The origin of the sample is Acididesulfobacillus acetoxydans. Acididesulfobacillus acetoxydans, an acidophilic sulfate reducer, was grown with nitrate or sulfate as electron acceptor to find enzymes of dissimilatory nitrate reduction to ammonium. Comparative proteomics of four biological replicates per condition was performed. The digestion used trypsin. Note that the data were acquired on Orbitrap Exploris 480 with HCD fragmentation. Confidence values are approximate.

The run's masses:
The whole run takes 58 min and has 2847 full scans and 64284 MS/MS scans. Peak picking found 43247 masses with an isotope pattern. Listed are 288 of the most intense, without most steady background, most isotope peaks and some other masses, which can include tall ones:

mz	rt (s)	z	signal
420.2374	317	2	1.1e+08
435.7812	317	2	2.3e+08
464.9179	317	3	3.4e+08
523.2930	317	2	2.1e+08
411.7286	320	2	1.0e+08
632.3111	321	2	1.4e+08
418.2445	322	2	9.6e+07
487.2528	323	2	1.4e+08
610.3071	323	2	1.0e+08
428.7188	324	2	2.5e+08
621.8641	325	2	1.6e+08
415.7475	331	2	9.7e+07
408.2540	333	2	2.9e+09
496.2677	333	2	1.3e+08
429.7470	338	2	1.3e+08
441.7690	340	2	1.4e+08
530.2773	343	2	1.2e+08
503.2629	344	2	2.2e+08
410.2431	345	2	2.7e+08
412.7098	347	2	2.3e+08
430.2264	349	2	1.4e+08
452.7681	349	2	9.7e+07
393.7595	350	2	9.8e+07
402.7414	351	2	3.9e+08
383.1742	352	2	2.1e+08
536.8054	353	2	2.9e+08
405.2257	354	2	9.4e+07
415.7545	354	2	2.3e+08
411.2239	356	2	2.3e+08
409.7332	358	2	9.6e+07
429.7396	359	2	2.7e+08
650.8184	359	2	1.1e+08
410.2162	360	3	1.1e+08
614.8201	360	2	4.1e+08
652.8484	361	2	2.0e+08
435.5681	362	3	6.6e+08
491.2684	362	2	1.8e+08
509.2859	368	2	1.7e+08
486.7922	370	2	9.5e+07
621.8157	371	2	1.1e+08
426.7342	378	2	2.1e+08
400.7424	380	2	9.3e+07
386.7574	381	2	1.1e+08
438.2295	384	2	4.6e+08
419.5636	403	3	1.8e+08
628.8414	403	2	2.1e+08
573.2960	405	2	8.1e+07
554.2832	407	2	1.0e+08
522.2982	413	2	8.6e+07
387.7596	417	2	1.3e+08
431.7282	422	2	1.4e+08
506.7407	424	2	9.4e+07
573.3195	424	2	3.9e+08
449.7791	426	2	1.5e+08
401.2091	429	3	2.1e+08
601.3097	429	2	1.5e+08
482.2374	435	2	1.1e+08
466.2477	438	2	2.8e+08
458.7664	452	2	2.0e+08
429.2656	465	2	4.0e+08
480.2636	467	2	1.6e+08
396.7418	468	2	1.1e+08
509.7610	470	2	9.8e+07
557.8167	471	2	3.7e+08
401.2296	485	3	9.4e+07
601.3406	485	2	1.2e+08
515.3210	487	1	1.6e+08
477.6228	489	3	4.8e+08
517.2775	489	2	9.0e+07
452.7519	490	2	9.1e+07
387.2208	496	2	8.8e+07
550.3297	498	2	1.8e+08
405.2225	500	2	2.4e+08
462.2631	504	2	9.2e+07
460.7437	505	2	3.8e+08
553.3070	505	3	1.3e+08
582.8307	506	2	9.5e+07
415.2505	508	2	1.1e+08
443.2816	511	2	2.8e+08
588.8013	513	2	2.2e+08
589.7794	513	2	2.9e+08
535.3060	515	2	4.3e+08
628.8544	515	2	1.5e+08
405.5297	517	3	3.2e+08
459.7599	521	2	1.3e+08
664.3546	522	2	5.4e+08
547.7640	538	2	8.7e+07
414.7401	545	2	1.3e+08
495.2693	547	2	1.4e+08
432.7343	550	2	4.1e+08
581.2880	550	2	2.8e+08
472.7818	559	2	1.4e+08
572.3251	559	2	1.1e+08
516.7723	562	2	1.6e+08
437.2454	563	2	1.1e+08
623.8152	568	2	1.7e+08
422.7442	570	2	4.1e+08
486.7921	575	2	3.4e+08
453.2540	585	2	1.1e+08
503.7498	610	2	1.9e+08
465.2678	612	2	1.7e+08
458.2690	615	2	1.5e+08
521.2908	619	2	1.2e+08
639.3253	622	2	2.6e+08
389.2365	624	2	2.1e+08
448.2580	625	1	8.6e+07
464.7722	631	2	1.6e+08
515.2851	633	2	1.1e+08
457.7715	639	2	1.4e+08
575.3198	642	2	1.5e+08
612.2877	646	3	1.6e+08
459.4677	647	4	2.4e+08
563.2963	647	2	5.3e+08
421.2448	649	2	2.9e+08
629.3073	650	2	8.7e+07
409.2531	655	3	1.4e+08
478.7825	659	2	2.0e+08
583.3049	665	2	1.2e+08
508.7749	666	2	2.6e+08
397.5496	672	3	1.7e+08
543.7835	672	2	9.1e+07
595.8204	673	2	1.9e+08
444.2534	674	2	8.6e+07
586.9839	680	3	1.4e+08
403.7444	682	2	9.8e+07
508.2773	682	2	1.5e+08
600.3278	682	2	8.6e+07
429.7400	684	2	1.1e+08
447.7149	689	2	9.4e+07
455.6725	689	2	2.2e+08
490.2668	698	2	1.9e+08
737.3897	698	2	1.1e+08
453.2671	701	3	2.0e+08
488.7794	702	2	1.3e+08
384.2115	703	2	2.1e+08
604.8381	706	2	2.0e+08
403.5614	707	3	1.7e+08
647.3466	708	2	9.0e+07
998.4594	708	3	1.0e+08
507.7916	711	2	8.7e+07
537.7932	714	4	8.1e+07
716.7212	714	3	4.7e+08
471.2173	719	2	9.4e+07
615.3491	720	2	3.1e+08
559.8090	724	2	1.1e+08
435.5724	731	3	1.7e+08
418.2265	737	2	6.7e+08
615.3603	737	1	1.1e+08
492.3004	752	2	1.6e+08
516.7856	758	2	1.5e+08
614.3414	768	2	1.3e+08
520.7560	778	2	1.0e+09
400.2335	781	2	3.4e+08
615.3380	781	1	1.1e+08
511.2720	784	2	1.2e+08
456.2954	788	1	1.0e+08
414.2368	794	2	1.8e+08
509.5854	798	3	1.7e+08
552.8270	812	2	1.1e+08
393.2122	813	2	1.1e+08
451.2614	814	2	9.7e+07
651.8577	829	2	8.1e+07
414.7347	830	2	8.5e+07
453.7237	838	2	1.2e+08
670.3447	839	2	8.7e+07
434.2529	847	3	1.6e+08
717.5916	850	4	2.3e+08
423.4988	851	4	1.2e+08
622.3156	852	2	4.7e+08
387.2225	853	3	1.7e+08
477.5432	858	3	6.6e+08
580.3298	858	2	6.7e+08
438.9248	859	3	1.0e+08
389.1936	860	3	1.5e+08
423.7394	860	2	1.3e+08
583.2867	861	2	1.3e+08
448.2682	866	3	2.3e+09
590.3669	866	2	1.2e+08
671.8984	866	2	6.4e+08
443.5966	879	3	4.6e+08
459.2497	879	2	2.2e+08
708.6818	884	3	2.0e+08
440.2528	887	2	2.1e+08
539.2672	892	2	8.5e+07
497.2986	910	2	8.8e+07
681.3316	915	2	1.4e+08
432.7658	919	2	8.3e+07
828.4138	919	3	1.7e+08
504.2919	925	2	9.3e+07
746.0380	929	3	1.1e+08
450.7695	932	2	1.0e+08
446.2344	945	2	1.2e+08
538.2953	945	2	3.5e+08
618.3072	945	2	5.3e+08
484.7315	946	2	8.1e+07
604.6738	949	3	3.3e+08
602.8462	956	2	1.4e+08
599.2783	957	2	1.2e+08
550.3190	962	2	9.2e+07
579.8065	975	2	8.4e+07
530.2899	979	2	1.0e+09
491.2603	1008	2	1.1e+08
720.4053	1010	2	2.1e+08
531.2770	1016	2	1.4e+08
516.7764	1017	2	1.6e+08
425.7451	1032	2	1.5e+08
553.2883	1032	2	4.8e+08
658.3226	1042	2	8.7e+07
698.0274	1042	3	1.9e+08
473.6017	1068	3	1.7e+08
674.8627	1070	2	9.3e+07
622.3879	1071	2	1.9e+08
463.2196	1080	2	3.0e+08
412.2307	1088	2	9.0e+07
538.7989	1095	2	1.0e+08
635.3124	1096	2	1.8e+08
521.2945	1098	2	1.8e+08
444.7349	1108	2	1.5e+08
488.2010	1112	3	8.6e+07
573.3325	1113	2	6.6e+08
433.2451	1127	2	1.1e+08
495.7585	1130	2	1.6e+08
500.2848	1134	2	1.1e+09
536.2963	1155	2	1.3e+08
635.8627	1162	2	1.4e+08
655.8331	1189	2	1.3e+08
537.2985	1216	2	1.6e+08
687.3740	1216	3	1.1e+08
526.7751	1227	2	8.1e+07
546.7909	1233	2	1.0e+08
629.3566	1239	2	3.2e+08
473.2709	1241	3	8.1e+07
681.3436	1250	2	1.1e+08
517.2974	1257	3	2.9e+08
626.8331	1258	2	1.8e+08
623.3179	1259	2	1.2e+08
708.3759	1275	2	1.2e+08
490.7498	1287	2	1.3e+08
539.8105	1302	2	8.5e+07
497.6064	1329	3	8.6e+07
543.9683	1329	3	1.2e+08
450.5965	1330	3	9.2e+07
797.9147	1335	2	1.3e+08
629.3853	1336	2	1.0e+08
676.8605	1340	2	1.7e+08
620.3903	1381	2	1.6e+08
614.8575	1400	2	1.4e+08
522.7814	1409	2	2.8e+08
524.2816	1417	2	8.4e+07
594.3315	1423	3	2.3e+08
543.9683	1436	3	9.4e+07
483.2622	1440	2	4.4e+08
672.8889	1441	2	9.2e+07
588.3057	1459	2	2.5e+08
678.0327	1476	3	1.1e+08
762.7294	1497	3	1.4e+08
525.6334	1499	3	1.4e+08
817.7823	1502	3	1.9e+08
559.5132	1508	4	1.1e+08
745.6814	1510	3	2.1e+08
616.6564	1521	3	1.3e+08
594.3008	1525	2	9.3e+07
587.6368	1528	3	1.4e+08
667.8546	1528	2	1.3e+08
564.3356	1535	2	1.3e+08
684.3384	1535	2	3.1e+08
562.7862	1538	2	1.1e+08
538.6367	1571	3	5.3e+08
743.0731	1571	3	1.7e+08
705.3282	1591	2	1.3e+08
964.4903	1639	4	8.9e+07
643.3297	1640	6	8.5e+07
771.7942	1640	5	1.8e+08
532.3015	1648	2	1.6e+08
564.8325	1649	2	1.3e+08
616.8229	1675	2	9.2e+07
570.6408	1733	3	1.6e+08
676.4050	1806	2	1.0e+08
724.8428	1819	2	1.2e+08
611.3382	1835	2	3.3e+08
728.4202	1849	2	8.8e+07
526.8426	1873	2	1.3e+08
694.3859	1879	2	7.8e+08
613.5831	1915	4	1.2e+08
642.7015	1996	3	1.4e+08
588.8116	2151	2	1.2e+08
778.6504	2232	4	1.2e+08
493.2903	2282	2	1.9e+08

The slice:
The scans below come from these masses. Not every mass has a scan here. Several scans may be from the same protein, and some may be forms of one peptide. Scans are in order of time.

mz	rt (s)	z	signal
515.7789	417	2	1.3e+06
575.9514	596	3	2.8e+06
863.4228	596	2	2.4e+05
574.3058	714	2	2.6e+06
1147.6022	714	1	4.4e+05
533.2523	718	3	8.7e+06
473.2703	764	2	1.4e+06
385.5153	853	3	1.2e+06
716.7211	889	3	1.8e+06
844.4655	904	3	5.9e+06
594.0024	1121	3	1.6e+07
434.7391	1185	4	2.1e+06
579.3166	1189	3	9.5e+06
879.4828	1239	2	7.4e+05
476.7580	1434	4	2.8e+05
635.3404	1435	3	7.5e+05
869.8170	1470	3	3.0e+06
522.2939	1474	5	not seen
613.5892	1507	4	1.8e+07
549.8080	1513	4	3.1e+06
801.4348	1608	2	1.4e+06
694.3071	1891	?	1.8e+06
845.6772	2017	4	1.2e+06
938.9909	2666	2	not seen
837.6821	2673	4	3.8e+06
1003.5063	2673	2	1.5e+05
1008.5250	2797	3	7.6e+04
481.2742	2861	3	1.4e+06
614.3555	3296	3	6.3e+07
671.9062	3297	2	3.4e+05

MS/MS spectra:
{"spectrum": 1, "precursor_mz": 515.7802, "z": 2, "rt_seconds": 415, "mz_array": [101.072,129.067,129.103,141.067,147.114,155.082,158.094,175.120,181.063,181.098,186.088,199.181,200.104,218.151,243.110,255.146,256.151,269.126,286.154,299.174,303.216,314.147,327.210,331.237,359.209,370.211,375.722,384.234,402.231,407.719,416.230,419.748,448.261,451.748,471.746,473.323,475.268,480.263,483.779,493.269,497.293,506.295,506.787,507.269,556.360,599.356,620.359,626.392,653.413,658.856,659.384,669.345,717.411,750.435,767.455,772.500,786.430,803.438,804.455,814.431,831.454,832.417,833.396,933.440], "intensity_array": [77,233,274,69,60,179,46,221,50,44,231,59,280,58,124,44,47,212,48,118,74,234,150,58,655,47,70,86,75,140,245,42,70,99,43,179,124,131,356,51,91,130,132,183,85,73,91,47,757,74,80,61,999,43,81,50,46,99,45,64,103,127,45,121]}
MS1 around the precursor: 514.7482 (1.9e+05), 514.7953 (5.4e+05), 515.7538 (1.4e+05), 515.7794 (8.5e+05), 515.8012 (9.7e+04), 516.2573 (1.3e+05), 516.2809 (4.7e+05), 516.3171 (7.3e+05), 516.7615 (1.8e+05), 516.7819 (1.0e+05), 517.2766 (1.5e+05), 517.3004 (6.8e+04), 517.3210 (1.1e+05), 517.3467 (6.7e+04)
Peaks accounted for: 175.120 is y1, 303.216 is y2, 473.323 is y4, 620.359 is y5, 717.411 is y6, 359.209 is y6++, 831.454 is y7, 416.230 is y7++, 451.748 is y8++, 480.263 is y9++, 129.067 is b2, 200.104 is b3, 314.147 is b4, 158.094 is y1-NH3, 556.360 is y5-CH4SO, 653.413 is y6-CH4SO, 327.210 is y6-CH4SO++, 767.455 is y7-CH4SO, 814.431 is y7-NH3, 384.234 is y7-CH4SO++, 407.719 is y7-NH3++, 419.748 is y8-CH4SO++, 448.261 is y9-CH4SO++, 471.746 is y9-NH3++, 101.072 is a2, 286.154 is a4, 483.779 is prec-CH4SO++, 507.269 is prec-NH3++, 186.088 is int. AN, 243.110 is int. GAN
Assignment: AGANPM[+15.9949]GIKR
Match probability: 99%

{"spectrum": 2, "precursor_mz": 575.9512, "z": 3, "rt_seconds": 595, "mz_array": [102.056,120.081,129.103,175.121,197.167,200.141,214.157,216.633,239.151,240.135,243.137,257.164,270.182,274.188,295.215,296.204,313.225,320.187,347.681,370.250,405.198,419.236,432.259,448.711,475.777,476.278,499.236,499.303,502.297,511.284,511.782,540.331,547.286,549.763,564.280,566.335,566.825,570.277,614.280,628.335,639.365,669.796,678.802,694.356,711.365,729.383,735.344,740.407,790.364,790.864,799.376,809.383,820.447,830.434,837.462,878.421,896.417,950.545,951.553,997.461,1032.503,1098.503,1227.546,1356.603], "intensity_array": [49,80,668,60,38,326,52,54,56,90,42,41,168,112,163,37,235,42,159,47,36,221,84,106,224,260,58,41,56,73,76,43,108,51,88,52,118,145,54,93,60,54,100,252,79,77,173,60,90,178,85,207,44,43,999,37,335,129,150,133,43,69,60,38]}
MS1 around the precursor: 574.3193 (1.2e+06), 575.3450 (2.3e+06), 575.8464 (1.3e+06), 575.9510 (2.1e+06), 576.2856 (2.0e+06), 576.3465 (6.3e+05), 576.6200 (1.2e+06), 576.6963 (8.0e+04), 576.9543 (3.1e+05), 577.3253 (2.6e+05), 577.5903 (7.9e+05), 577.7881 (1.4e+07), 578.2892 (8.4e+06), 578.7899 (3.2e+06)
Peaks accounted for: 432.259 is y3, 216.633 is y3++, 547.286 is y4, 694.356 is y5, 347.681 is y5++, 809.383 is y6, 405.198 is y6++, 896.417 is y7, 448.711 is y7++, 997.461 is y8, 499.236 is y8++, 1098.503 is y9, 549.763 is y9++, 1227.546 is y10, 614.280 is y10++, 1356.603 is y11, 678.802 is y11++, 735.344 is y12++, 799.376 is y13++, 257.164 is b2, 370.250 is b3, 628.335 is b5, 729.383 is b6, 830.434 is b7, 1032.503 is b9, 790.364 is b13++, 129.103 is y1-H2O, 669.796 is y11-H2O++, 790.864 is y13-NH3++, 239.151 is b2-H2O, 240.135 is b2-NH3, 711.365 is b6-H2O, 570.277 is prec-NH3+++, 243.137 is int. IE, 102.056 is immonium E, 120.081 is immonium F
Assignment: KQIEETTSDFDREK
Match probability: 99%
Another precursor seems to contribute: AKLPTHVEVR/2 at m/z 575.34, with 175.121 is y1, 200.141 is b2, 274.188 is y2, 313.225 is b3, 639.365 is y5, 740.407 is y6, 837.462 is y7, 950.545 is y8

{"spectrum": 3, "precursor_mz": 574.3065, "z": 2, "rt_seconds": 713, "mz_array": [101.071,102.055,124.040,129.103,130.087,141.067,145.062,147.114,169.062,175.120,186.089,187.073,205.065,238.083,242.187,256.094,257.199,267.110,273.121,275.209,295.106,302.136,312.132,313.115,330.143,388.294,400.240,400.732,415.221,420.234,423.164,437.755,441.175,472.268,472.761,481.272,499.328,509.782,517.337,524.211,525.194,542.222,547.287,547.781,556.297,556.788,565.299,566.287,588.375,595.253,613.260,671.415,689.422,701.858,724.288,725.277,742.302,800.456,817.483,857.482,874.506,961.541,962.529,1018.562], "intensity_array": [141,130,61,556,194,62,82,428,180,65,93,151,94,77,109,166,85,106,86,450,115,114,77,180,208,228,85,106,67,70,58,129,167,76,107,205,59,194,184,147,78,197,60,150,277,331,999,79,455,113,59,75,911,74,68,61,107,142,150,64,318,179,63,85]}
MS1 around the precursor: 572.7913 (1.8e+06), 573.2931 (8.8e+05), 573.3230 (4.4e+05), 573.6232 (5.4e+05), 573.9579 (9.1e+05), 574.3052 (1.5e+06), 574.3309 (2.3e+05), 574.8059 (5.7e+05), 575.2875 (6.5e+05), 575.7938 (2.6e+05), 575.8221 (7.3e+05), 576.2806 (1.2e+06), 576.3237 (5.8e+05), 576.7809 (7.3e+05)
Peaks accounted for: 147.114 is y1, 275.209 is y2, 388.294 is y3, 517.337 is y4, 588.375 is y5, 689.422 is y6, 817.483 is y7, 874.506 is y8, 437.755 is y8++, 961.541 is y9, 481.272 is y9++, 1018.562 is y10, 509.782 is y10++, 187.073 is b2, 129.103 is y1-H2O, 130.087 is y1-NH3, 257.199 is y2-H2O, 499.328 is y4-H2O, 671.415 is y6-H2O, 800.456 is y7-NH3, 400.240 is y7-H2O++, 400.732 is y7-NH3++, 857.482 is y8-NH3, 472.268 is y9-H2O++, 472.761 is y9-NH3++, 169.062 is b2-H2O, 256.094 is b3-H2O, 313.115 is b4-H2O, 441.175 is b5-H2O, 542.222 is b6-H2O, 613.260 is b7-H2O, 742.302 is b8-H2O, 102.055 is a1, 565.299 is prec-H2O++, 145.062 is int. GS, 186.089 is int. GQ, 242.187 is int. IK, 273.121 is int. SGQ, 302.136 is int. TAE, 330.143 is int. GSGQ, 415.221 is int. TAEI, 101.071 is immonium Q
Assignment: EGSGQTAEIKK
Match probability: 99%

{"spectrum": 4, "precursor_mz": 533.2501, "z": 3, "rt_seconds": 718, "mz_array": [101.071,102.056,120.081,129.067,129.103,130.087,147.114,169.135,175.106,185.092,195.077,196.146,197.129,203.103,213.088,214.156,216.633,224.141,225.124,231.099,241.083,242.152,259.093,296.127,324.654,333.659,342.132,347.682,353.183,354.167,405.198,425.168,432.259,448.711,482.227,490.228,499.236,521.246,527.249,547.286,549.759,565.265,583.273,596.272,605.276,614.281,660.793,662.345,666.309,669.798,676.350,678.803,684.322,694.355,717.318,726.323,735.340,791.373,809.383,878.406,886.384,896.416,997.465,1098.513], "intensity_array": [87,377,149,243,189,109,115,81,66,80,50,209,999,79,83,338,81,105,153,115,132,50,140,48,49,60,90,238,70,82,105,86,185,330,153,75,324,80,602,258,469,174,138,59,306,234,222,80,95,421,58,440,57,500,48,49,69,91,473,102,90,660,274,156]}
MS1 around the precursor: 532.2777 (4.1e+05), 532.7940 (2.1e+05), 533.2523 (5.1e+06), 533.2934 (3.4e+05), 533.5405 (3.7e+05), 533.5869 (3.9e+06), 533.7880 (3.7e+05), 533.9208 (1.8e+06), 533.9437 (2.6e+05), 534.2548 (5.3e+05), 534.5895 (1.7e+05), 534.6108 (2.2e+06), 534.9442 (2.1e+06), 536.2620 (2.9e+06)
Relative to scan 2, this peptide measures about 128.10 Da lighter. Shared peaks include scan 2's y7++, y8, y8++, y9, y9++, y10++, y11++ and y12++. Moved by the same mass, divided by the ion's charge: that scan's b3 to 242.152 (b2 here), b13++ to 726.323 (b12++ here).
Peaks accounted for: 147.114 is y1, 432.259 is y3, 216.633 is y3++, 547.286 is y4, 694.355 is y5, 347.682 is y5++, 809.383 is y6, 405.198 is y6++, 896.416 is y7, 448.711 is y7++, 997.465 is y8, 499.236 is y8++, 1098.513 is y9, 549.759 is y9++, 614.281 is y10++, 678.803 is y11++, 735.340 is y12++, 242.152 is b2, 726.323 is b12++, 129.103 is y1-H2O, 130.087 is y1-NH3, 676.350 is y5-H2O, 791.373 is y6-H2O, 878.406 is y7-H2O, 490.228 is y8-H2O++, 605.276 is y10-H2O++, 669.798 is y11-H2O++, 224.141 is b2-H2O, 225.124 is b2-NH3, 353.183 is b3-H2O, 354.167 is b3-NH3, 482.227 is b4-H2O, 583.273 is b5-H2O, 684.322 is b6-H2O, 886.384 is b8-H2O, 717.318 is b12-H2O++, 101.071 is a1, 214.156 is a2, 527.249 is prec-H2O+++, 185.092 is int. TT-H2O, 203.103 is int. TT, 213.088 is int. ET-H2O, 231.099 is int. ET, 241.083 is int. EE-H2O, 259.093 is int. EE, 102.056 is immonium E, 120.081 is immonium F
Assignment: QIEETTSDFDREK
Match probability: 99%

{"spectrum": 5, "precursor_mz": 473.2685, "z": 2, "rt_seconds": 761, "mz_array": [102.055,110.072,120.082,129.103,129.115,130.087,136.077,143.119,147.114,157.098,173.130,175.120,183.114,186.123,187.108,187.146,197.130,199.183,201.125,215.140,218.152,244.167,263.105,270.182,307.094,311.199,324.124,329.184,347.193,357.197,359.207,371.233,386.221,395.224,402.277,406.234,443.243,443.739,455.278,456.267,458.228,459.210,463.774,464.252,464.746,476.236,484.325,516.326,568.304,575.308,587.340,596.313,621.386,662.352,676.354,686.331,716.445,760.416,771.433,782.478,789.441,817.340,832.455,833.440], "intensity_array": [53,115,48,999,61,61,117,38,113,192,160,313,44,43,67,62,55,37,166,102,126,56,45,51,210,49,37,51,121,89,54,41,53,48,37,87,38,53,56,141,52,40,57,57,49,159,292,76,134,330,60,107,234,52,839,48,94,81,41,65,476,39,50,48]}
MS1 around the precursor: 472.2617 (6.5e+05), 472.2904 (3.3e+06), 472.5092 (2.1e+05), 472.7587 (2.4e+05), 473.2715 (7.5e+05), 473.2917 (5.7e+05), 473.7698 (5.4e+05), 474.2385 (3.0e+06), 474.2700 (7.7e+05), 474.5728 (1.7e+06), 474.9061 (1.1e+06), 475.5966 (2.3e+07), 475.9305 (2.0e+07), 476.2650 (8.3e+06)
Peaks accounted for: 147.114 is y1, 218.152 is y2, 347.193 is y3, 476.236 is y4, 575.308 is y5, 676.354 is y6, 789.441 is y7, 395.224 is y7++, 157.098 is b2, 270.182 is b3, 371.233 is b4, 130.087 is y1-NH3, 201.125 is y2-NH3, 329.184 is y3-H2O, 458.228 is y4-H2O, 459.210 is y4-NH3, 771.433 is y7-H2O, 386.221 is y7-H2O++, 129.103 is a2, 187.146 is int. IT-CO, 197.130 is int. IT-H2O, 215.140 is int. IT, 102.055 is immonium E
Assignment: GVITVEEAK
Match probability: 99%

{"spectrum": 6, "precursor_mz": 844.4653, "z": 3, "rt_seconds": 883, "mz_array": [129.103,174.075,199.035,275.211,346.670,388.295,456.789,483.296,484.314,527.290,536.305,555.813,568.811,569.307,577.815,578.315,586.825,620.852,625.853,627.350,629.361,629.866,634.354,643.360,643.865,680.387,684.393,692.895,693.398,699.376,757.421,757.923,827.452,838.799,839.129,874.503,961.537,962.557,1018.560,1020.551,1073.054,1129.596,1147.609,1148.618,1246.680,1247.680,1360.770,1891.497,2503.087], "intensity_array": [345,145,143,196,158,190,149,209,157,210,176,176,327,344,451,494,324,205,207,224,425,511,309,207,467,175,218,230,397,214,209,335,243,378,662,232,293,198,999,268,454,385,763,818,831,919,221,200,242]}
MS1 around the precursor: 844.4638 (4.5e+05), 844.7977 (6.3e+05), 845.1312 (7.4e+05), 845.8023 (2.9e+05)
Compared with scan 3, this peptide measures about 1383.78 Da heavier. Shared peaks include that scan's y2, y3, y8, y9 and y10.
Peaks accounted for: 275.211 is y2, 388.295 is y3, 874.503 is y8, 961.537 is y9, 1018.560 is y10, 1147.609 is y11, 1246.680 is y12, 680.387 is y13++, 483.296 is b4, 536.305 is b9++, 586.825 is b10++, 643.360 is b11++, 692.895 is b12++, 757.421 is b13++, 129.103 is y1-H2O, 1129.596 is y11-H2O, 527.290 is b9-H2O++, 577.815 is b10-H2O++, 578.315 is b10-NH3++, 634.354 is b11-H2O++, 684.393 is b12-NH3++, 838.799 is prec-NH3+++, 757.923 is b13++ M+1, 839.129 is prec-NH3+++ M+1, 1148.618 is y11 M+1, 1247.680 is y12 M+1
Assignment: QVRVTKEETTIVEGSGQTAEIKK
Match probability: 90%

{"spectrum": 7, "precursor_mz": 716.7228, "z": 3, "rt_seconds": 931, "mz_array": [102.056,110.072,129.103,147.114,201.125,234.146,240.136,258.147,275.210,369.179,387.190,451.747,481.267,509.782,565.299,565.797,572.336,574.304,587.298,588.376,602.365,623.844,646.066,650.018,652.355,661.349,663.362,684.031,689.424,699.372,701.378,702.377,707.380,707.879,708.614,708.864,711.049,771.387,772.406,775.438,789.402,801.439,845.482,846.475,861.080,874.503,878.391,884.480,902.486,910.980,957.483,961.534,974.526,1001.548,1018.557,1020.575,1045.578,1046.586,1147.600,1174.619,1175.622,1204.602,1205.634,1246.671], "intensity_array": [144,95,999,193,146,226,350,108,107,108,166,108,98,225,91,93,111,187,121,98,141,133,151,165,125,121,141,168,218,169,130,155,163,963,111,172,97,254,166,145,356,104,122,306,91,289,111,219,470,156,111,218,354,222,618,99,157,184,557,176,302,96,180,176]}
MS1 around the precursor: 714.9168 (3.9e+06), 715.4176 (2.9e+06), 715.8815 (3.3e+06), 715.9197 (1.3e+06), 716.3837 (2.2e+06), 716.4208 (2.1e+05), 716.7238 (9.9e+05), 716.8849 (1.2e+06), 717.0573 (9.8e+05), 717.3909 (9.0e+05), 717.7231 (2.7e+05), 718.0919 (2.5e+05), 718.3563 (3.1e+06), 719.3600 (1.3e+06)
Compared with scan 6, this peptide measures about 383.23 Da lighter. Recurring here: scan 6's y2, y8, y9, y10, y11 and y12. Shifted by that mass, divided by the ion's charge: that scan's b11++ to 451.747 (b8++ here), b13++ to 565.797 (b10++ here).
Peaks accounted for: 147.114 is y1, 275.210 is y2, 588.376 is y5, 689.424 is y6, 874.503 is y8, 961.534 is y9, 481.267 is y9++, 1018.557 is y10, 509.782 is y10++, 1147.600 is y11, 574.304 is y11++, 1246.671 is y12, 623.844 is y12++, 974.526 is y18++, 650.018 is y18+++, 201.125 is b2, 587.298 is b5, 789.402 is b7, 902.486 is b8, 451.747 is b8++, 1001.548 is b9, 565.797 is b10++, 129.103 is y1-H2O, 565.299 is y11-H2O++, 771.387 is b7-H2O, 884.480 is b8-H2O, 711.049 is prec-NH3+++, 240.136 is int. KE-H2O, 258.147 is int. KE, 369.179 is int. KEE-H2O, 387.190 is int. KEE, 102.056 is immonium E
Assignment: VTKEETTIVEGSGQTAEIKK
Match probability: 99%

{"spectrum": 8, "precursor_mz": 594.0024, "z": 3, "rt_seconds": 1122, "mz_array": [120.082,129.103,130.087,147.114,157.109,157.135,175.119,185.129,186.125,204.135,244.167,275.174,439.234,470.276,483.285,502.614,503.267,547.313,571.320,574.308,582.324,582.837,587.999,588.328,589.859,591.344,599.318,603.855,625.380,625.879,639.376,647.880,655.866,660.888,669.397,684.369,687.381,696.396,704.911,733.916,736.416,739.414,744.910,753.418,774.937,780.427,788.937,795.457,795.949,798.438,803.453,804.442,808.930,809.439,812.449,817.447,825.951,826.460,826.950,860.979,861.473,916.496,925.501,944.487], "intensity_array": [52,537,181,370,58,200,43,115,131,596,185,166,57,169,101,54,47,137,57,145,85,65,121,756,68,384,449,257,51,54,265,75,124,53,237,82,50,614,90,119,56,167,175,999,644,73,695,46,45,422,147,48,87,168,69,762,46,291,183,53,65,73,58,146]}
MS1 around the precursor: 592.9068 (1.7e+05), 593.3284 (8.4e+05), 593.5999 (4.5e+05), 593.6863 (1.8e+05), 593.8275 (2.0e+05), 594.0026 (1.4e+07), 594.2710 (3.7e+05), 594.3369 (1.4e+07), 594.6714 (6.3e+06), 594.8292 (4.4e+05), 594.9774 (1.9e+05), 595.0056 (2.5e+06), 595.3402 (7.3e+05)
Peaks accounted for: 147.114 is y1, 204.135 is y2, 275.174 is y3, 687.381 is y7, 591.344 is y11++, 655.866 is y12++, 812.449 is y15++, 470.276 is b4, 599.318 is b5, 483.285 is b8++, 547.313 is b9++, 603.855 is b10++, 639.376 is b11++, 696.396 is b12++, 753.418 is b13++, 788.937 is b14++, 817.447 is b15++, 129.103 is y1-H2O, 130.087 is y1-NH3, 186.125 is y2-H2O, 582.837 is y11-NH3++, 744.910 is b13-NH3++, 780.427 is b14-NH3++, 808.930 is b15-NH3++, 571.320 is a5, 587.999 is prec-H2O+++, 588.328 is prec-NH3+++, 157.135 is int. AL-CO, 185.129 is int. AL
Assignment: RALEEPLRQIANNAGK
Match probability: 99%

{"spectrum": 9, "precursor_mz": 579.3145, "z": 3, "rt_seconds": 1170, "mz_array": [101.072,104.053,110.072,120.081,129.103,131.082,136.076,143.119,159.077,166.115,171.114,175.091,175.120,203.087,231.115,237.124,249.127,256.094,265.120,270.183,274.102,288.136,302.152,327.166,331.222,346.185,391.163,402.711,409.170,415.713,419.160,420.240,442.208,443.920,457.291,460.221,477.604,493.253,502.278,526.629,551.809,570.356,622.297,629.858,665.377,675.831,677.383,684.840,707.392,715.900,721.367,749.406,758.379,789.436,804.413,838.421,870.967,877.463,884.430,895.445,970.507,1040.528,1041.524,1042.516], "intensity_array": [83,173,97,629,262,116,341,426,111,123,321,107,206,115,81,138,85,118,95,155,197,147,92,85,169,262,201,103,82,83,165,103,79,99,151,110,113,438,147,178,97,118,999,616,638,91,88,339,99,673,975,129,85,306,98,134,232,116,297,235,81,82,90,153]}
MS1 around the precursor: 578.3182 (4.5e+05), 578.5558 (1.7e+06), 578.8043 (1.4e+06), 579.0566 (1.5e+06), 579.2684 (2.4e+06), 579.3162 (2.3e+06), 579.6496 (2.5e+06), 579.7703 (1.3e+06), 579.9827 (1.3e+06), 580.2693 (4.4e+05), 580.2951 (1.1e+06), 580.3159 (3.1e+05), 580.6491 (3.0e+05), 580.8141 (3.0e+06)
Peaks accounted for: 175.120 is y1, 331.222 is y2, 166.115 is y2++, 804.413 is y7, 402.711 is y7++, 502.278 is y9++, 551.809 is y10++, 629.858 is y12++, 665.377 is y13++, 715.900 is y14++, 477.604 is y14+++, 789.436 is y15++, 526.629 is y15+++, 159.077 is b2, 707.392 is y14-NH3++, 288.136 is b3-H2O, 460.221 is b5-H2O, 131.082 is a2, 302.152 is int. PGF, 120.081 is immonium F
Assignment: GTFTAVGVKAPGFGDRR
Match probability: 99%
Another precursor seems to contribute: GDTYVEFGGGR/2 at m/z 579.27, with 274.102 is b3, 346.185 is y4, 493.253 is y5, 622.297 is y6, 721.367 is y7, 884.430 is y8

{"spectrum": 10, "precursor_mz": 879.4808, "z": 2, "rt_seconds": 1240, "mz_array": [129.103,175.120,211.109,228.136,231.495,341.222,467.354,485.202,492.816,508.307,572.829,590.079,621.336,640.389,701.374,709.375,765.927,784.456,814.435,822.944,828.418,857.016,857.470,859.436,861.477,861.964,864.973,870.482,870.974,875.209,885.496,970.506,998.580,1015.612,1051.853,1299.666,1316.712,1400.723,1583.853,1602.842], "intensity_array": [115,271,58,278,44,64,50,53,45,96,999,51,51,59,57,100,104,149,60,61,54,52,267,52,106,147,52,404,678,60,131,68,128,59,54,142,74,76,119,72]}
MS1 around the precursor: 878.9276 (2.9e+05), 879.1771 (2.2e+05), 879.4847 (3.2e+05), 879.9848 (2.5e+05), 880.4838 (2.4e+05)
Peaks accounted for: 175.120 is y1, 1015.612 is y9, 508.307 is y9++, 572.829 is y10++, 1316.712 is y12, 709.375 is y13++, 765.927 is y14++, 822.944 is y15++, 228.136 is b2, 341.222 is b3, 1583.853 is b15, 640.389 is y5-NH3, 784.456 is y7-NH3, 885.496 is y8-NH3, 998.580 is y9-NH3, 621.336 is y11-H2O++, 1299.666 is y12-NH3, 1400.723 is y13-NH3, 814.435 is y15-NH3++, 211.109 is b2-NH3, 870.482 is prec-H2O++, 870.974 is prec-NH3++
Assignment: LNLTGDELTGSNIVRR
Match probability: 90%

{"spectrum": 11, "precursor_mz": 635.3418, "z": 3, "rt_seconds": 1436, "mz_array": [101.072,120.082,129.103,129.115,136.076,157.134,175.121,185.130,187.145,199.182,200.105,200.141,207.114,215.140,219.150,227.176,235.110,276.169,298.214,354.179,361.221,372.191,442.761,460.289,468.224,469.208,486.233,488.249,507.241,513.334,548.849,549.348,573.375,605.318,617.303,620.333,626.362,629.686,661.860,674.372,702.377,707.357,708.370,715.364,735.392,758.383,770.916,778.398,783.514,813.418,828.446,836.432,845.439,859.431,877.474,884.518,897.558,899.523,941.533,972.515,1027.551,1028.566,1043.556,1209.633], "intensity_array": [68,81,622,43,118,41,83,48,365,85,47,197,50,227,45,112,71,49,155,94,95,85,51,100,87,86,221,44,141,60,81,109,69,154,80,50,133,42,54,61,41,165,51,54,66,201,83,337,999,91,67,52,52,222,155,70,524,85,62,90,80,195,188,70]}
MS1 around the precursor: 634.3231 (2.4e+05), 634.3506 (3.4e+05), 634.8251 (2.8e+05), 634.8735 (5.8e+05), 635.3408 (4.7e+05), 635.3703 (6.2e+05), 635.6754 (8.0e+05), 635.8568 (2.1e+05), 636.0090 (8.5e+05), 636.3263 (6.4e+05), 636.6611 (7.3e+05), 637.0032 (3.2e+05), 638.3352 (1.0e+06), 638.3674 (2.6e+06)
Peaks accounted for: 507.241 is y5, 620.333 is y6, 707.357 is y7, 354.179 is y7++, 778.398 is y8, 877.474 is y9, 845.439 is y17++, 215.140 is b2, 715.364 is b7, 828.446 is b8, 1027.551 is b10, 129.103 is y1-H2O, 836.432 is y17-H2O++, 813.418 is b17-NH3++, 187.145 is a2, 372.191 is int. GKDA, 101.072 is immonium Q
Assignment: TIEGKDAIAQVASISASDK
Match probability: 90%
Another precursor seems to contribute: ILALTGVNPDTR/2 at m/z 635.36, with 175.121 is y1, 227.176 is b2, 276.169 is y2, 298.214 is b3, 488.249 is y4, 758.383 is y7, 859.431 is y8, 972.515 is y9, 1043.556 is y10

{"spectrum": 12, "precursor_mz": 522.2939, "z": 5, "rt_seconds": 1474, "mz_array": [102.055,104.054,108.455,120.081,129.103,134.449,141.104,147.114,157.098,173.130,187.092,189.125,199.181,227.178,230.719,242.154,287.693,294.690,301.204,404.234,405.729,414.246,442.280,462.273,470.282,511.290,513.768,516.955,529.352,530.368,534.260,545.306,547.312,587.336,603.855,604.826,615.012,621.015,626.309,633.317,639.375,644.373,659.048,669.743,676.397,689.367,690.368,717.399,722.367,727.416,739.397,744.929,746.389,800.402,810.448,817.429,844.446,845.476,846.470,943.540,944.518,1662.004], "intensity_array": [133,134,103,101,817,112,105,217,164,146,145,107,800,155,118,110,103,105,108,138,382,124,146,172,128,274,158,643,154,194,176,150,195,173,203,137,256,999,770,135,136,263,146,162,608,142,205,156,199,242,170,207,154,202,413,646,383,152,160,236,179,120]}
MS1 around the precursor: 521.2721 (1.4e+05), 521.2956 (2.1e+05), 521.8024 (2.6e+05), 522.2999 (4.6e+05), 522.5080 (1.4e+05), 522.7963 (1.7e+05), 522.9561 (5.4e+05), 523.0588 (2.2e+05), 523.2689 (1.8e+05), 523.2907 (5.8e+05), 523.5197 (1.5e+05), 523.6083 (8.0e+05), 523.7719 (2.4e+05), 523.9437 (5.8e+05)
Relative to scan 8, the neutral mass is about 827.45 Da heavier. Shared peaks include that scan's b4, b9++, b10++, b11++ and y1.
Peaks accounted for: 147.114 is y1, 846.470 is y8, 470.282 is b4, 547.312 is b9++, 603.855 is b10++, 639.375 is b11++, 545.306 is b15+++, 129.103 is y1-H2O, 442.280 is a4, 102.055 is immonium E
Assignment: RALEEPLRQIANNAGKEGSVVVEK
Match probability: 90%

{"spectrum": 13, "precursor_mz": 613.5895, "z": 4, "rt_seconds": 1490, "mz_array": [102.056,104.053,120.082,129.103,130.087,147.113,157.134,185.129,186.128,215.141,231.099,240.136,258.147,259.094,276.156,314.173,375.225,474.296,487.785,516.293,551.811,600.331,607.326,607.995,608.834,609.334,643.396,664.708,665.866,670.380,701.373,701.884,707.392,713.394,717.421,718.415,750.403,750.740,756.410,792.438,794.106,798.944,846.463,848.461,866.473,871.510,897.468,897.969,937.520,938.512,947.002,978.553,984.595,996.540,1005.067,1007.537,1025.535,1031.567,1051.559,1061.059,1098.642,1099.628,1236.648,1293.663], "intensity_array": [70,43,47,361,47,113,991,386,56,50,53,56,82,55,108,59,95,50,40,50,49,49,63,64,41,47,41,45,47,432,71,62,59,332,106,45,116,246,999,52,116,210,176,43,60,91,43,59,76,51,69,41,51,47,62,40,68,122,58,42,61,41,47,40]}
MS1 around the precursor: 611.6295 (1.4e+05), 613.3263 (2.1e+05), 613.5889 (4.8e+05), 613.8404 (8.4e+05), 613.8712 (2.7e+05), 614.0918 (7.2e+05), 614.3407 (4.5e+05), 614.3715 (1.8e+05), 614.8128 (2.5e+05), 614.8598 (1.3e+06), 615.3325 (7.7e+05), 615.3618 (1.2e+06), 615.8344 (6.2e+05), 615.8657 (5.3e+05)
Relative to scan 12, this peptide measures about 156.10 Da lighter. Shared peaks include scan 12's y1 and y8. Shifted by that mass: scan 12's b4 to 314.173 (b3 here).
Peaks accounted for: 147.113 is y1, 276.156 is y2, 375.225 is y3, 474.296 is y4, 717.421 is y7, 846.463 is y8, 487.785 is y9++, 516.293 is y10++, 551.811 is y11++, 608.834 is y12++, 701.373 is y14++, 600.331 is y17+++, 1005.067 is y19++, 670.380 is y19+++, 713.394 is y20+++, 756.410 is y21+++, 794.106 is y22+++, 185.129 is b2, 314.173 is b3, 937.520 is b8, 129.103 is y1-H2O, 130.087 is y1-NH3, 258.147 is y2-H2O, 701.884 is b13-H2O++, 157.134 is a2, 609.334 is prec-NH3++++, 231.099 is int. EE-CO, 259.094 is int. EE, 102.056 is immonium E
Assignment: ALEEPLRQIANNAGKEGSVVVEK
Match probability: 99%

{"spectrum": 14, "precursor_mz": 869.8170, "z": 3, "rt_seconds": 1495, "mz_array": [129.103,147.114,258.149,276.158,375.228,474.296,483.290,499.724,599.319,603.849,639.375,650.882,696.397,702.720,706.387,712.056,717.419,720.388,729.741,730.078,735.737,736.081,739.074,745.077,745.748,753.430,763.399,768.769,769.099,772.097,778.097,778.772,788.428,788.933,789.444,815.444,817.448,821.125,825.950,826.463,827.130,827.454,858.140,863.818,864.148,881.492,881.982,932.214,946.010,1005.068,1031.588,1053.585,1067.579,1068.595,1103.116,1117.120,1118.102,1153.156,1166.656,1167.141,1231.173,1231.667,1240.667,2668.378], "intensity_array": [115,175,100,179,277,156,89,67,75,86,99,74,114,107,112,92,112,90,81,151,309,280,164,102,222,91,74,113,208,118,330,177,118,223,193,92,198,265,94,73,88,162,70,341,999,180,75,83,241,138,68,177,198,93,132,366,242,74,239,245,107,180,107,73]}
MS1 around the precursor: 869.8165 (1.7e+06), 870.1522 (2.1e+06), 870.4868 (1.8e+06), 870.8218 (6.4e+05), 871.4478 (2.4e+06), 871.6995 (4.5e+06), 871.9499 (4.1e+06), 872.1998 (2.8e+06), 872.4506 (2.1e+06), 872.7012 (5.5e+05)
Same neutral mass as scan 12, at another charge and at about the same time. Shared peaks include scan 12's b10++, b11++ and y1.
Peaks accounted for: 147.114 is y1, 276.158 is y2, 375.228 is y3, 474.296 is y4, 717.419 is y7, 1031.588 is y10, 1005.068 is y19++, 599.319 is b5, 483.290 is b8++, 603.849 is b10++, 639.375 is b11++, 696.397 is b12++, 753.430 is b13++, 788.933 is b14++, 817.448 is b15++, 881.492 is b16++, 946.010 is b17++, 1067.579 is b20++, 1117.120 is b21++, 1166.656 is b22++, 1231.173 is b23++, 129.103 is y1-H2O, 258.149 is y2-H2O, 863.818 is prec-H2O+++, 864.148 is prec-NH3+++, 1231.667 is b23++ M+1
Assignment: RALEEPLRQIANNAGKEGSVVVEK
Match probability: 99%

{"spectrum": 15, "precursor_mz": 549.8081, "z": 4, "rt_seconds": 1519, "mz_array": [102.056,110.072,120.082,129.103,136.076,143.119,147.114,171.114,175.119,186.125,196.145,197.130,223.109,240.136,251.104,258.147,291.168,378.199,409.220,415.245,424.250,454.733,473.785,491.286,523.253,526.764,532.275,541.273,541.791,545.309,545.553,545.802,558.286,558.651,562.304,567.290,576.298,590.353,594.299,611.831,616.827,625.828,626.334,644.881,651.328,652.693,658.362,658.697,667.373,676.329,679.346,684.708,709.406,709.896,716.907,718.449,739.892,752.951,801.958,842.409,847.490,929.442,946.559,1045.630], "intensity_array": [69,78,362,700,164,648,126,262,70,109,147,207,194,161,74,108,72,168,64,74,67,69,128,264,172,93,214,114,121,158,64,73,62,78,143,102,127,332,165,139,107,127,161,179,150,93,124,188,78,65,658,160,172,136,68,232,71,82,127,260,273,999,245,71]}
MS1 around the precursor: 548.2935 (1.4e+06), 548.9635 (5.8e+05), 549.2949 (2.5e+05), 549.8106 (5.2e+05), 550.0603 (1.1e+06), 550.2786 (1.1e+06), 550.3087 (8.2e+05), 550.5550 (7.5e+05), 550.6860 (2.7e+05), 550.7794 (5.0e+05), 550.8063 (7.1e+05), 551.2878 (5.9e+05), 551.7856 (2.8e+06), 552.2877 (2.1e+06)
Peaks accounted for: -
Assignment: unassigned

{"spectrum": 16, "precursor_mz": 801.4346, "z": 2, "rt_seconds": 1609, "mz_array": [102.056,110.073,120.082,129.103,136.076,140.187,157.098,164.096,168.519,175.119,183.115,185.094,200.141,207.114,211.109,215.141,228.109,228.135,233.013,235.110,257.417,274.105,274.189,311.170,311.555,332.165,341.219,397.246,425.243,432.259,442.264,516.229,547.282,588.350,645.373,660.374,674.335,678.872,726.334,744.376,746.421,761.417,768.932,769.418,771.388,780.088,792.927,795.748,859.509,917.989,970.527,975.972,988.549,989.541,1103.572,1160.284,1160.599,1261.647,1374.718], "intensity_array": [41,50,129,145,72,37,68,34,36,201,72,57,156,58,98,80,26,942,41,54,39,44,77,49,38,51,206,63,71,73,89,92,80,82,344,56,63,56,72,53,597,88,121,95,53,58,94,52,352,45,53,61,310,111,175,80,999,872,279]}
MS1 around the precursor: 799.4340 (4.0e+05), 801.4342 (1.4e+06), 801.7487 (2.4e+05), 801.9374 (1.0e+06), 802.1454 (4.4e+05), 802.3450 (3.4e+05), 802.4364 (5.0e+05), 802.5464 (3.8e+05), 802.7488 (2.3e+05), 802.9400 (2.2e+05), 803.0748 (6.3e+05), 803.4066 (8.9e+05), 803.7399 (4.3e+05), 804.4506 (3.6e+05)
Against scan 10, this peptide measures about 156.09 Da lighter. Recurring here: that scan's b2, b3 and y1. Shifted by that mass: that scan's y9 to 859.509 (y8 here), y12 to 1160.599 (y11 here).
Peaks accounted for: 175.119 is y1, 274.189 is y2, 588.350 is y5, 645.373 is y6, 746.421 is y7, 859.509 is y8, 988.549 is y9, 1103.572 is y10, 1160.599 is y11, 1261.647 is y12, 228.135 is b2, 341.219 is b3, 442.264 is b4, 211.109 is b2-NH3, 425.243 is b4-NH3, 726.334 is b7-NH3, 200.141 is a2, 792.927 is prec-NH3++, 215.141 is int. LT, 274.105 is int. TGD, 102.056 is immonium E
Assignment: LNLTGDELTGSNIVR
Match probability: 99%

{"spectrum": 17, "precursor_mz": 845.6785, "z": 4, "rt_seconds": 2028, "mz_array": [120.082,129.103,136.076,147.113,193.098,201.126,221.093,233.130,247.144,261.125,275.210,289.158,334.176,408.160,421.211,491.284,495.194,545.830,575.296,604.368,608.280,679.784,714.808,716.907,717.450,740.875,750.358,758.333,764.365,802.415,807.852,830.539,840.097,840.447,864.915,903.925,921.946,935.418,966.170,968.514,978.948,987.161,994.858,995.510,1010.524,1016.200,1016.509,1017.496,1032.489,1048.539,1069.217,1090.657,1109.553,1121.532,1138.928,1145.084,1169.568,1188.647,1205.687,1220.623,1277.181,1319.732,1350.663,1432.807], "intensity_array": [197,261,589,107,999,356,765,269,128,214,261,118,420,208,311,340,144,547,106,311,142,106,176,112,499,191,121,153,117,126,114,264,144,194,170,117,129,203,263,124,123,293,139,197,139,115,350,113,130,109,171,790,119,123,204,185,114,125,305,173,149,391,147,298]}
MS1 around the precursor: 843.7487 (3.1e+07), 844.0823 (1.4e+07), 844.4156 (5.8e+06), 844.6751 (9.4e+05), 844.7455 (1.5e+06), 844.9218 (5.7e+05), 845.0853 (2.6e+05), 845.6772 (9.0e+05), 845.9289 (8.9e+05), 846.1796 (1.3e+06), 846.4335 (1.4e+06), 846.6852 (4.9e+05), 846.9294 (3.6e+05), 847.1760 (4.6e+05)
Peaks accounted for: 147.113 is y1, 275.210 is y2, 491.284 is y4, 604.368 is y5, 717.450 is y6, 830.539 is y7, 1090.657 is y9, 545.830 is y9++, 1205.687 is y10, 1319.732 is y11, 1432.807 is y12, 716.907 is y12++, 987.161 is y25+++, 221.093 is b2, 334.176 is b3, 421.211 is b4, 129.103 is y1-H2O, 1188.647 is y10-NH3, 764.365 is b7-CH4SO, 193.098 is a2, 201.126 is int. IS, 233.130 is int. PY-CO, 261.125 is int. PY, 408.160 is int. PYM[+15.9949], 495.194 is int. SPYM[+15.9949], 136.076 is immonium Y
Assignment: GYISPYM[+15.9949]ITDTDKM[+15.9949]EAVLNDPYILITDKK
Match probability: 90%

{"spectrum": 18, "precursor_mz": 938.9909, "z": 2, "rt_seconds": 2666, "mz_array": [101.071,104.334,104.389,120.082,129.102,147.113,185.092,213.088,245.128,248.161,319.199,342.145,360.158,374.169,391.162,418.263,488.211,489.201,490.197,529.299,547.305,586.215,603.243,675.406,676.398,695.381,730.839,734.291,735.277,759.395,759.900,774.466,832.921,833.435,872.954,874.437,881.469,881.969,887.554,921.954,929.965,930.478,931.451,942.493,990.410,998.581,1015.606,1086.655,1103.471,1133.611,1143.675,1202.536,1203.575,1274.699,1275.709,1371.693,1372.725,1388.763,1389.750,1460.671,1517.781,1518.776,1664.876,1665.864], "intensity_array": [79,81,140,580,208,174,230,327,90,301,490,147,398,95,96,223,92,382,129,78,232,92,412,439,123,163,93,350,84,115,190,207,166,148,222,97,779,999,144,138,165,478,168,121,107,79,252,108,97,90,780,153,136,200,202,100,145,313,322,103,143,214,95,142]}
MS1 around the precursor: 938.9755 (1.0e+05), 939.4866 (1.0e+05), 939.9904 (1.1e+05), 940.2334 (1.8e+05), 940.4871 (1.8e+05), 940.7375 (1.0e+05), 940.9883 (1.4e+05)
Peaks accounted for: 147.113 is y1, 248.161 is y2, 319.199 is y3, 418.263 is y4, 547.305 is y5, 675.406 is y6, 774.466 is y7, 887.554 is y8, 1015.606 is y9, 1086.655 is y10, 1143.675 is y11, 1274.699 is y12, 1388.763 is y13, 1517.781 is y14, 759.395 is y14++, 1664.876 is y15, 881.469 is y16++, 213.088 is b2, 360.158 is b3, 489.201 is b4, 603.243 is b5, 734.291 is b6, 990.410 is b9, 1103.471 is b10, 1202.536 is b11, 129.102 is y1-H2O, 529.299 is y5-H2O, 998.581 is y9-NH3, 872.954 is y16-NH3++, 342.145 is b3-H2O, 586.215 is b5-NH3, 185.092 is a2, 929.965 is prec-H2O++, 930.478 is prec-NH3++, 245.128 is int. PF, 391.162 is int. FEN, 101.071 is immonium Q, 120.082 is immonium F, 759.900 is y14++ M+1, 881.969 is y16++ M+1, 1275.709 is y12 M+1, 1518.776 is y14 M+1
Assignment: DPFENMGAQLVKEVATK
Match probability: 90%

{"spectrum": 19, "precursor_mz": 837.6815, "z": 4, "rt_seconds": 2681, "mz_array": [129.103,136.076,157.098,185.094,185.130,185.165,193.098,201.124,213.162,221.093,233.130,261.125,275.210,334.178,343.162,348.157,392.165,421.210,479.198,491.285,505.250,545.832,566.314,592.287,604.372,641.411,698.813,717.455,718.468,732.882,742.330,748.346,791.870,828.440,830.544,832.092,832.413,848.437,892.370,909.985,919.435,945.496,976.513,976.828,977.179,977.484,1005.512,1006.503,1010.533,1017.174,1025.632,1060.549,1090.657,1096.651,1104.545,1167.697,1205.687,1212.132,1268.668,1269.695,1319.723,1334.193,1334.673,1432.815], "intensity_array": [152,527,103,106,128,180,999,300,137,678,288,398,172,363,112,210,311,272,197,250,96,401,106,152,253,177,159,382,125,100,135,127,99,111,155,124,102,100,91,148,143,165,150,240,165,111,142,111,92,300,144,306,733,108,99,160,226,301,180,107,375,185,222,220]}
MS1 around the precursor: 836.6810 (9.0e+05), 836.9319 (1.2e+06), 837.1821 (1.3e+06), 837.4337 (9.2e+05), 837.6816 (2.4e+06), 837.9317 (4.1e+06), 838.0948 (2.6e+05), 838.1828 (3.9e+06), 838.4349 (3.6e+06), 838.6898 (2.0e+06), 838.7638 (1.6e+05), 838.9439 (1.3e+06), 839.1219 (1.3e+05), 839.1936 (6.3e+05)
Against scan 17, the neutral mass is about 31.99 Da lighter. The peaks in common include that scan's y5, y6, y7, y9, y9++, y10, y11 and y12. Moved by the same mass, divided by the ion's charge: that scan's y25+++ to 976.513.
Peaks accounted for: 275.210 is y2, 491.285 is y4, 604.372 is y5, 717.455 is y6, 830.544 is y7, 1090.657 is y9, 545.832 is y9++, 1205.687 is y10, 1319.723 is y11, 1432.815 is y12, 1212.132 is y21++, 1268.668 is y22++, 1334.193 is y23++, 976.513 is y25+++, 1005.512 is y26+++, 221.093 is b2, 334.178 is b3, 421.210 is b4, 129.103 is y1-H2O, 193.098 is a2, 157.098 is int. SP-CO, 185.094 is int. SP, 185.165 is int. VL-CO, 201.124 is int. IS, 213.162 is int. VL, 233.130 is int. PY-CO, 261.125 is int. PY, 343.162 is int. LND, 348.157 is int. SPY, 392.165 is int. PYM, 479.198 is int. SPYM, 505.250 is int. PYMI, 136.076 is immonium Y
Assignment: GYISPYMITDTDKMEAVLNDPYILITDKK
Match probability: 99%

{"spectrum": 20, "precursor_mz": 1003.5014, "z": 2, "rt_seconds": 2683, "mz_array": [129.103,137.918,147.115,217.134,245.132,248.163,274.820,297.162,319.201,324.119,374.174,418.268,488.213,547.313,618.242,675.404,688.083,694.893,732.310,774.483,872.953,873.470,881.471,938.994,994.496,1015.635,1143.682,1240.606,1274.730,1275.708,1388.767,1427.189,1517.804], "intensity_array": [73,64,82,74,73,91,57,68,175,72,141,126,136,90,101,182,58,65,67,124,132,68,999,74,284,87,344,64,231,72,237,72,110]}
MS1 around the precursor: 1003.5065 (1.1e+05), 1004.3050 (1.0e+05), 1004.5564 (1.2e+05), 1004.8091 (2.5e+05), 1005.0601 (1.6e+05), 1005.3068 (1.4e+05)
Relative to scan 18, this peptide measures about 129.02 Da heavier. Recurring here: scan 18's y4, y5, y6, y7, y11, y13, y14 and y16++.
Peaks accounted for: 147.115 is y1, 248.163 is y2, 319.201 is y3, 418.268 is y4, 547.313 is y5, 675.404 is y6, 774.483 is y7, 1015.635 is y9, 1143.682 is y11, 1274.730 is y12, 1388.767 is y13, 694.893 is y13++, 1517.804 is y14, 881.471 is y16++, 938.994 is y17++, 618.242 is b5, 129.103 is y1-H2O, 872.953 is y16-NH3++, 324.119 is b3-H2O, 994.496 is prec-H2O++, 217.134 is int. PF-CO, 245.132 is int. PF, 374.174 is int. PFE
Assignment: EDPFENMGAQLVKEVATK
Match probability: 99%

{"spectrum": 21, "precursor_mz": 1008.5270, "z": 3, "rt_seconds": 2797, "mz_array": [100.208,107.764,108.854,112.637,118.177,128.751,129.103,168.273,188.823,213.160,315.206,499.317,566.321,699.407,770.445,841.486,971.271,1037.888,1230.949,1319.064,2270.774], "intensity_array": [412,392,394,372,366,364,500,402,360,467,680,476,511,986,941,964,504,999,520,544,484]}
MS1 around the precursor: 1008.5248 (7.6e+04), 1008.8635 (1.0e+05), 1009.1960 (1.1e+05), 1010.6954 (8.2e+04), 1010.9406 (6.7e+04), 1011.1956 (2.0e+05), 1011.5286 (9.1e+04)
Peaks accounted for: 315.206 is y3, 699.407 is y7, 770.445 is y8, 841.486 is y9, 213.160 is b2, 566.321 is b12++, 129.103 is y1-H2O
Assignment: VLSSGKGIGFNAVTEAYEDMIAAGIVDPAK
Match probability: 60%
Competing matches: another sequence or form (40%)

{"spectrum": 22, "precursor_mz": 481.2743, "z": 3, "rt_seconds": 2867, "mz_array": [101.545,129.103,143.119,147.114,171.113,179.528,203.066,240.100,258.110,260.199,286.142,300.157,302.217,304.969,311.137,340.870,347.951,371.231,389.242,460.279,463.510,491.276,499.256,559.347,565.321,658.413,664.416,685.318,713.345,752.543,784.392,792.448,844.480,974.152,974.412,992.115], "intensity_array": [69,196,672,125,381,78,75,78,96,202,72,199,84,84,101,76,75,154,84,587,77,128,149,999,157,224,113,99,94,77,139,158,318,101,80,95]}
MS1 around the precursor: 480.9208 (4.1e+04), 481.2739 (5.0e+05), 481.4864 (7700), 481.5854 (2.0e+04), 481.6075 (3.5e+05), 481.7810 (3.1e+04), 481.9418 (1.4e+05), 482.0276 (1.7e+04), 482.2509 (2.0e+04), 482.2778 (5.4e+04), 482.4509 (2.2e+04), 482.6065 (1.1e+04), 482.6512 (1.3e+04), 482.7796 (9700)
Peaks accounted for: 147.114 is y1, 260.199 is y2, 389.242 is y3, 460.279 is y4, 559.347 is y5, 658.413 is y6, 844.480 is y8, 171.113 is b2, 300.157 is b3, 499.256 is b5, 713.345 is b7, 784.392 is b8, 129.103 is y1-H2O, 371.231 is y3-H2O, 143.119 is a2, 240.100 is int. EQ-H2O, 258.110 is int. EQ, 286.142 is int. AVD
Assignment: GIEQAVDAVVAELK
Match probability: 99%

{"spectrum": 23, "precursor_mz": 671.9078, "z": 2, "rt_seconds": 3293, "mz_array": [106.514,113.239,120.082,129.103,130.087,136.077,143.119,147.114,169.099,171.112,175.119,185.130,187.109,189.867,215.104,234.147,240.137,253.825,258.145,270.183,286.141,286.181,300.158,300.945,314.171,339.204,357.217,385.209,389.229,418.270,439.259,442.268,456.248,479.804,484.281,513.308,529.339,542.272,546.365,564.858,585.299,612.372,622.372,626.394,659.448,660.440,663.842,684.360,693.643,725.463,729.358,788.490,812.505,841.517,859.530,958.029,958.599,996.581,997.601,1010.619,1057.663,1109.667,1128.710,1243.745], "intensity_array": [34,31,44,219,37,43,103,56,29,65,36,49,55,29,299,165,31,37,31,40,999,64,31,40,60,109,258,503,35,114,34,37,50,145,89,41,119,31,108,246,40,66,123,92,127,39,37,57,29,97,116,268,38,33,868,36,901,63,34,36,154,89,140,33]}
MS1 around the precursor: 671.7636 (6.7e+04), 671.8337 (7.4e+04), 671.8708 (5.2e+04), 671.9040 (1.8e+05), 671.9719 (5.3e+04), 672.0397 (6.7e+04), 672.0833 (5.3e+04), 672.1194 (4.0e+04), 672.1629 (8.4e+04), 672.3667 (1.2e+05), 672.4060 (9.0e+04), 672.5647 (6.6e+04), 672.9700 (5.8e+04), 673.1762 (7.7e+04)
Peaks accounted for: 147.114 is y1, 234.147 is y2, 418.270 is y4, 546.365 is y5, 659.448 is y6, 788.490 is y7, 859.530 is y8, 958.599 is y9, 479.804 is y9++, 1057.663 is y10, 529.339 is y10++, 1128.710 is y11, 564.858 is y11++, 1243.745 is y12, 622.372 is y12++, 215.104 is b2, 286.141 is b3, 385.209 is b4, 484.281 is b5, 684.360 is b7, 996.581 is b10, 1109.667 is b11, 129.103 is y1-H2O, 130.087 is y1-NH3, 841.517 is y8-H2O, 187.109 is a2, 258.145 is a3, 357.217 is a4, 143.119 is int. AV-CO, 171.112 is int. AV, 185.130 is int. AI, 270.183 is int. AVV, 300.158 is int. VAE, 314.171 is int. AEL, 442.268 is int. AELK
Assignment: VDAVVAELKAISK
Match probability: 99%

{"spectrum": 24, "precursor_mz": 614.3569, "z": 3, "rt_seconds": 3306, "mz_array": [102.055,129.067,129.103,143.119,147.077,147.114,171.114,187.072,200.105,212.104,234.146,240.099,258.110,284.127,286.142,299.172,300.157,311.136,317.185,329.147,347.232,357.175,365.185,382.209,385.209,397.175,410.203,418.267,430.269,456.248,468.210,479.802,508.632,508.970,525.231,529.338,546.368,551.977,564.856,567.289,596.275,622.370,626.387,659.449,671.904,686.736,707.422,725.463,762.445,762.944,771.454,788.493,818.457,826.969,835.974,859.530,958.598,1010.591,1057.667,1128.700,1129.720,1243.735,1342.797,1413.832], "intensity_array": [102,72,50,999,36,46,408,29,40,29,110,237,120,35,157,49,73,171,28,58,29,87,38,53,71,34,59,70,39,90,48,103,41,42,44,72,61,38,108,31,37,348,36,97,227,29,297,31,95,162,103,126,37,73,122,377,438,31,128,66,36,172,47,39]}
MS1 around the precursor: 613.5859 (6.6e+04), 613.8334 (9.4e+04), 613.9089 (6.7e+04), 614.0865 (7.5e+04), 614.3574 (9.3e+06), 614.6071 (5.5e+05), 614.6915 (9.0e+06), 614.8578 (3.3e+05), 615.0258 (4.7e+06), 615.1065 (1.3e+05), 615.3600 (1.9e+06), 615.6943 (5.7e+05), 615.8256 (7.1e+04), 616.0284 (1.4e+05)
Compared with scan 22, this peptide measures about 399.25 Da heavier. The peaks in common include scan 22's b2, b3 and y1. Moved by the same mass: that scan's y2 to 659.449 (y6 here), y3 to 788.493 (y7 here), y4 to 859.530 (y8 here), y5 to 958.598 (y9 here), y6 to 1057.667 (y10 here).
Peaks accounted for: 147.114 is y1, 234.146 is y2, 347.232 is y3, 418.267 is y4, 546.368 is y5, 659.449 is y6, 788.493 is y7, 859.530 is y8, 430.269 is y8++, 958.598 is y9, 479.802 is y9++, 1057.667 is y10, 529.338 is y10++, 1128.700 is y11, 564.856 is y11++, 1243.735 is y12, 622.370 is y12++, 1342.797 is y13, 671.904 is y13++, 1413.832 is y14, 707.422 is y14++, 771.454 is y15++, 835.974 is y16++, 171.114 is b2, 300.157 is b3, 129.103 is y1-H2O, 762.445 is y15-H2O++, 762.944 is y15-NH3++, 826.969 is y16-H2O++, 410.203 is b4-H2O, 143.119 is a2, 187.072 is int. DA, 200.105 is int. QA, 240.099 is int. EQ-H2O, 258.110 is int. EQ, 286.142 is int. AVD, 299.172 is int. QAV, 311.136 is int. EQA-H2O, 329.147 is int. EQA, 385.209 is int. VDAV, 102.055 is immonium E
Assignment: GIEQAVDAVVAELKAISK
Match probability: 99%

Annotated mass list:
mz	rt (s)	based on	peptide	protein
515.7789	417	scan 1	AGANPM[+15.9949]GIKR	groEL
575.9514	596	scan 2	KQIEETTSDFDREK	groEL
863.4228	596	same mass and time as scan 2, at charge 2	KQIEETTSDFDREK	groEL
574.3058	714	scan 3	EGSGQTAEIKK	groEL
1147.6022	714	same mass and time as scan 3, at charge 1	EGSGQTAEIKK	groEL
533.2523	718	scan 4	QIEETTSDFDREK	groEL
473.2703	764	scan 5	GVITVEEAK	groEL
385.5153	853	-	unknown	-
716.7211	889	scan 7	VTKEETTIVEGSGQTAEIKK	groEL
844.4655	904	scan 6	QVRVTKEETTIVEGSGQTAEIKK	groEL
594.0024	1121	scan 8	RALEEPLRQIANNAGK	groEL
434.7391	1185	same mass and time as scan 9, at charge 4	GTFTAVGVKAPGFGDRR	groEL
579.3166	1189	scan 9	GTFTAVGVKAPGFGDRR	groEL
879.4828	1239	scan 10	LNLTGDELTGSNIVRR	groEL
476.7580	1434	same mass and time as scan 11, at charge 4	TIEGKDAIAQVASISASDK	groEL
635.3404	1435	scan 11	TIEGKDAIAQVASISASDK	groEL
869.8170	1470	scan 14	RALEEPLRQIANNAGKEGSVVVEK	groEL
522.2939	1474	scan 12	RALEEPLRQIANNAGKEGSVVVEK	groEL
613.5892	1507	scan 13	ALEEPLRQIANNAGKEGSVVVEK	groEL
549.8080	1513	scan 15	unknown	-
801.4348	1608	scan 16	LNLTGDELTGSNIVR	groEL
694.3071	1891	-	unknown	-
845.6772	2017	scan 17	GYISPYM[+15.9949]ITDTDKM[+15.9949]EAVLNDPYILITDKK	groEL
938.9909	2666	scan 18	DPFENMGAQLVKEVATK	groEL
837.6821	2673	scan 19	GYISPYMITDTDKMEAVLNDPYILITDKK	groEL
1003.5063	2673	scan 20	EDPFENMGAQLVKEVATK	groEL
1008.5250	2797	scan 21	VLSSGKGIGFNAVTEAYEDMIAAGIVDPAK (uncertain)	groEL, if the peptide is right
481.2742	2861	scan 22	GIEQAVDAVVAELK	groEL
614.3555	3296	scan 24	GIEQAVDAVVAELKAISK	groEL
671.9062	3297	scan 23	VDAVVAELKAISK	groEL

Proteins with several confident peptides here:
- Scans 1, 2, 3, 4, 5, 6, 7, 8, 9, 10, 11, 12, 13, 14, 16, 17, 18, 19, 20, 22, 23 and 24: 20 peptides of Chaperonin GroEL (groEL, A0A8S0XW11). These scans cover residues 62-79, 108-154, 171-179, 196-224, 267-283, 320-342, 349-362 and 427-465 of its 546 residues. Scan 21 may belong here too.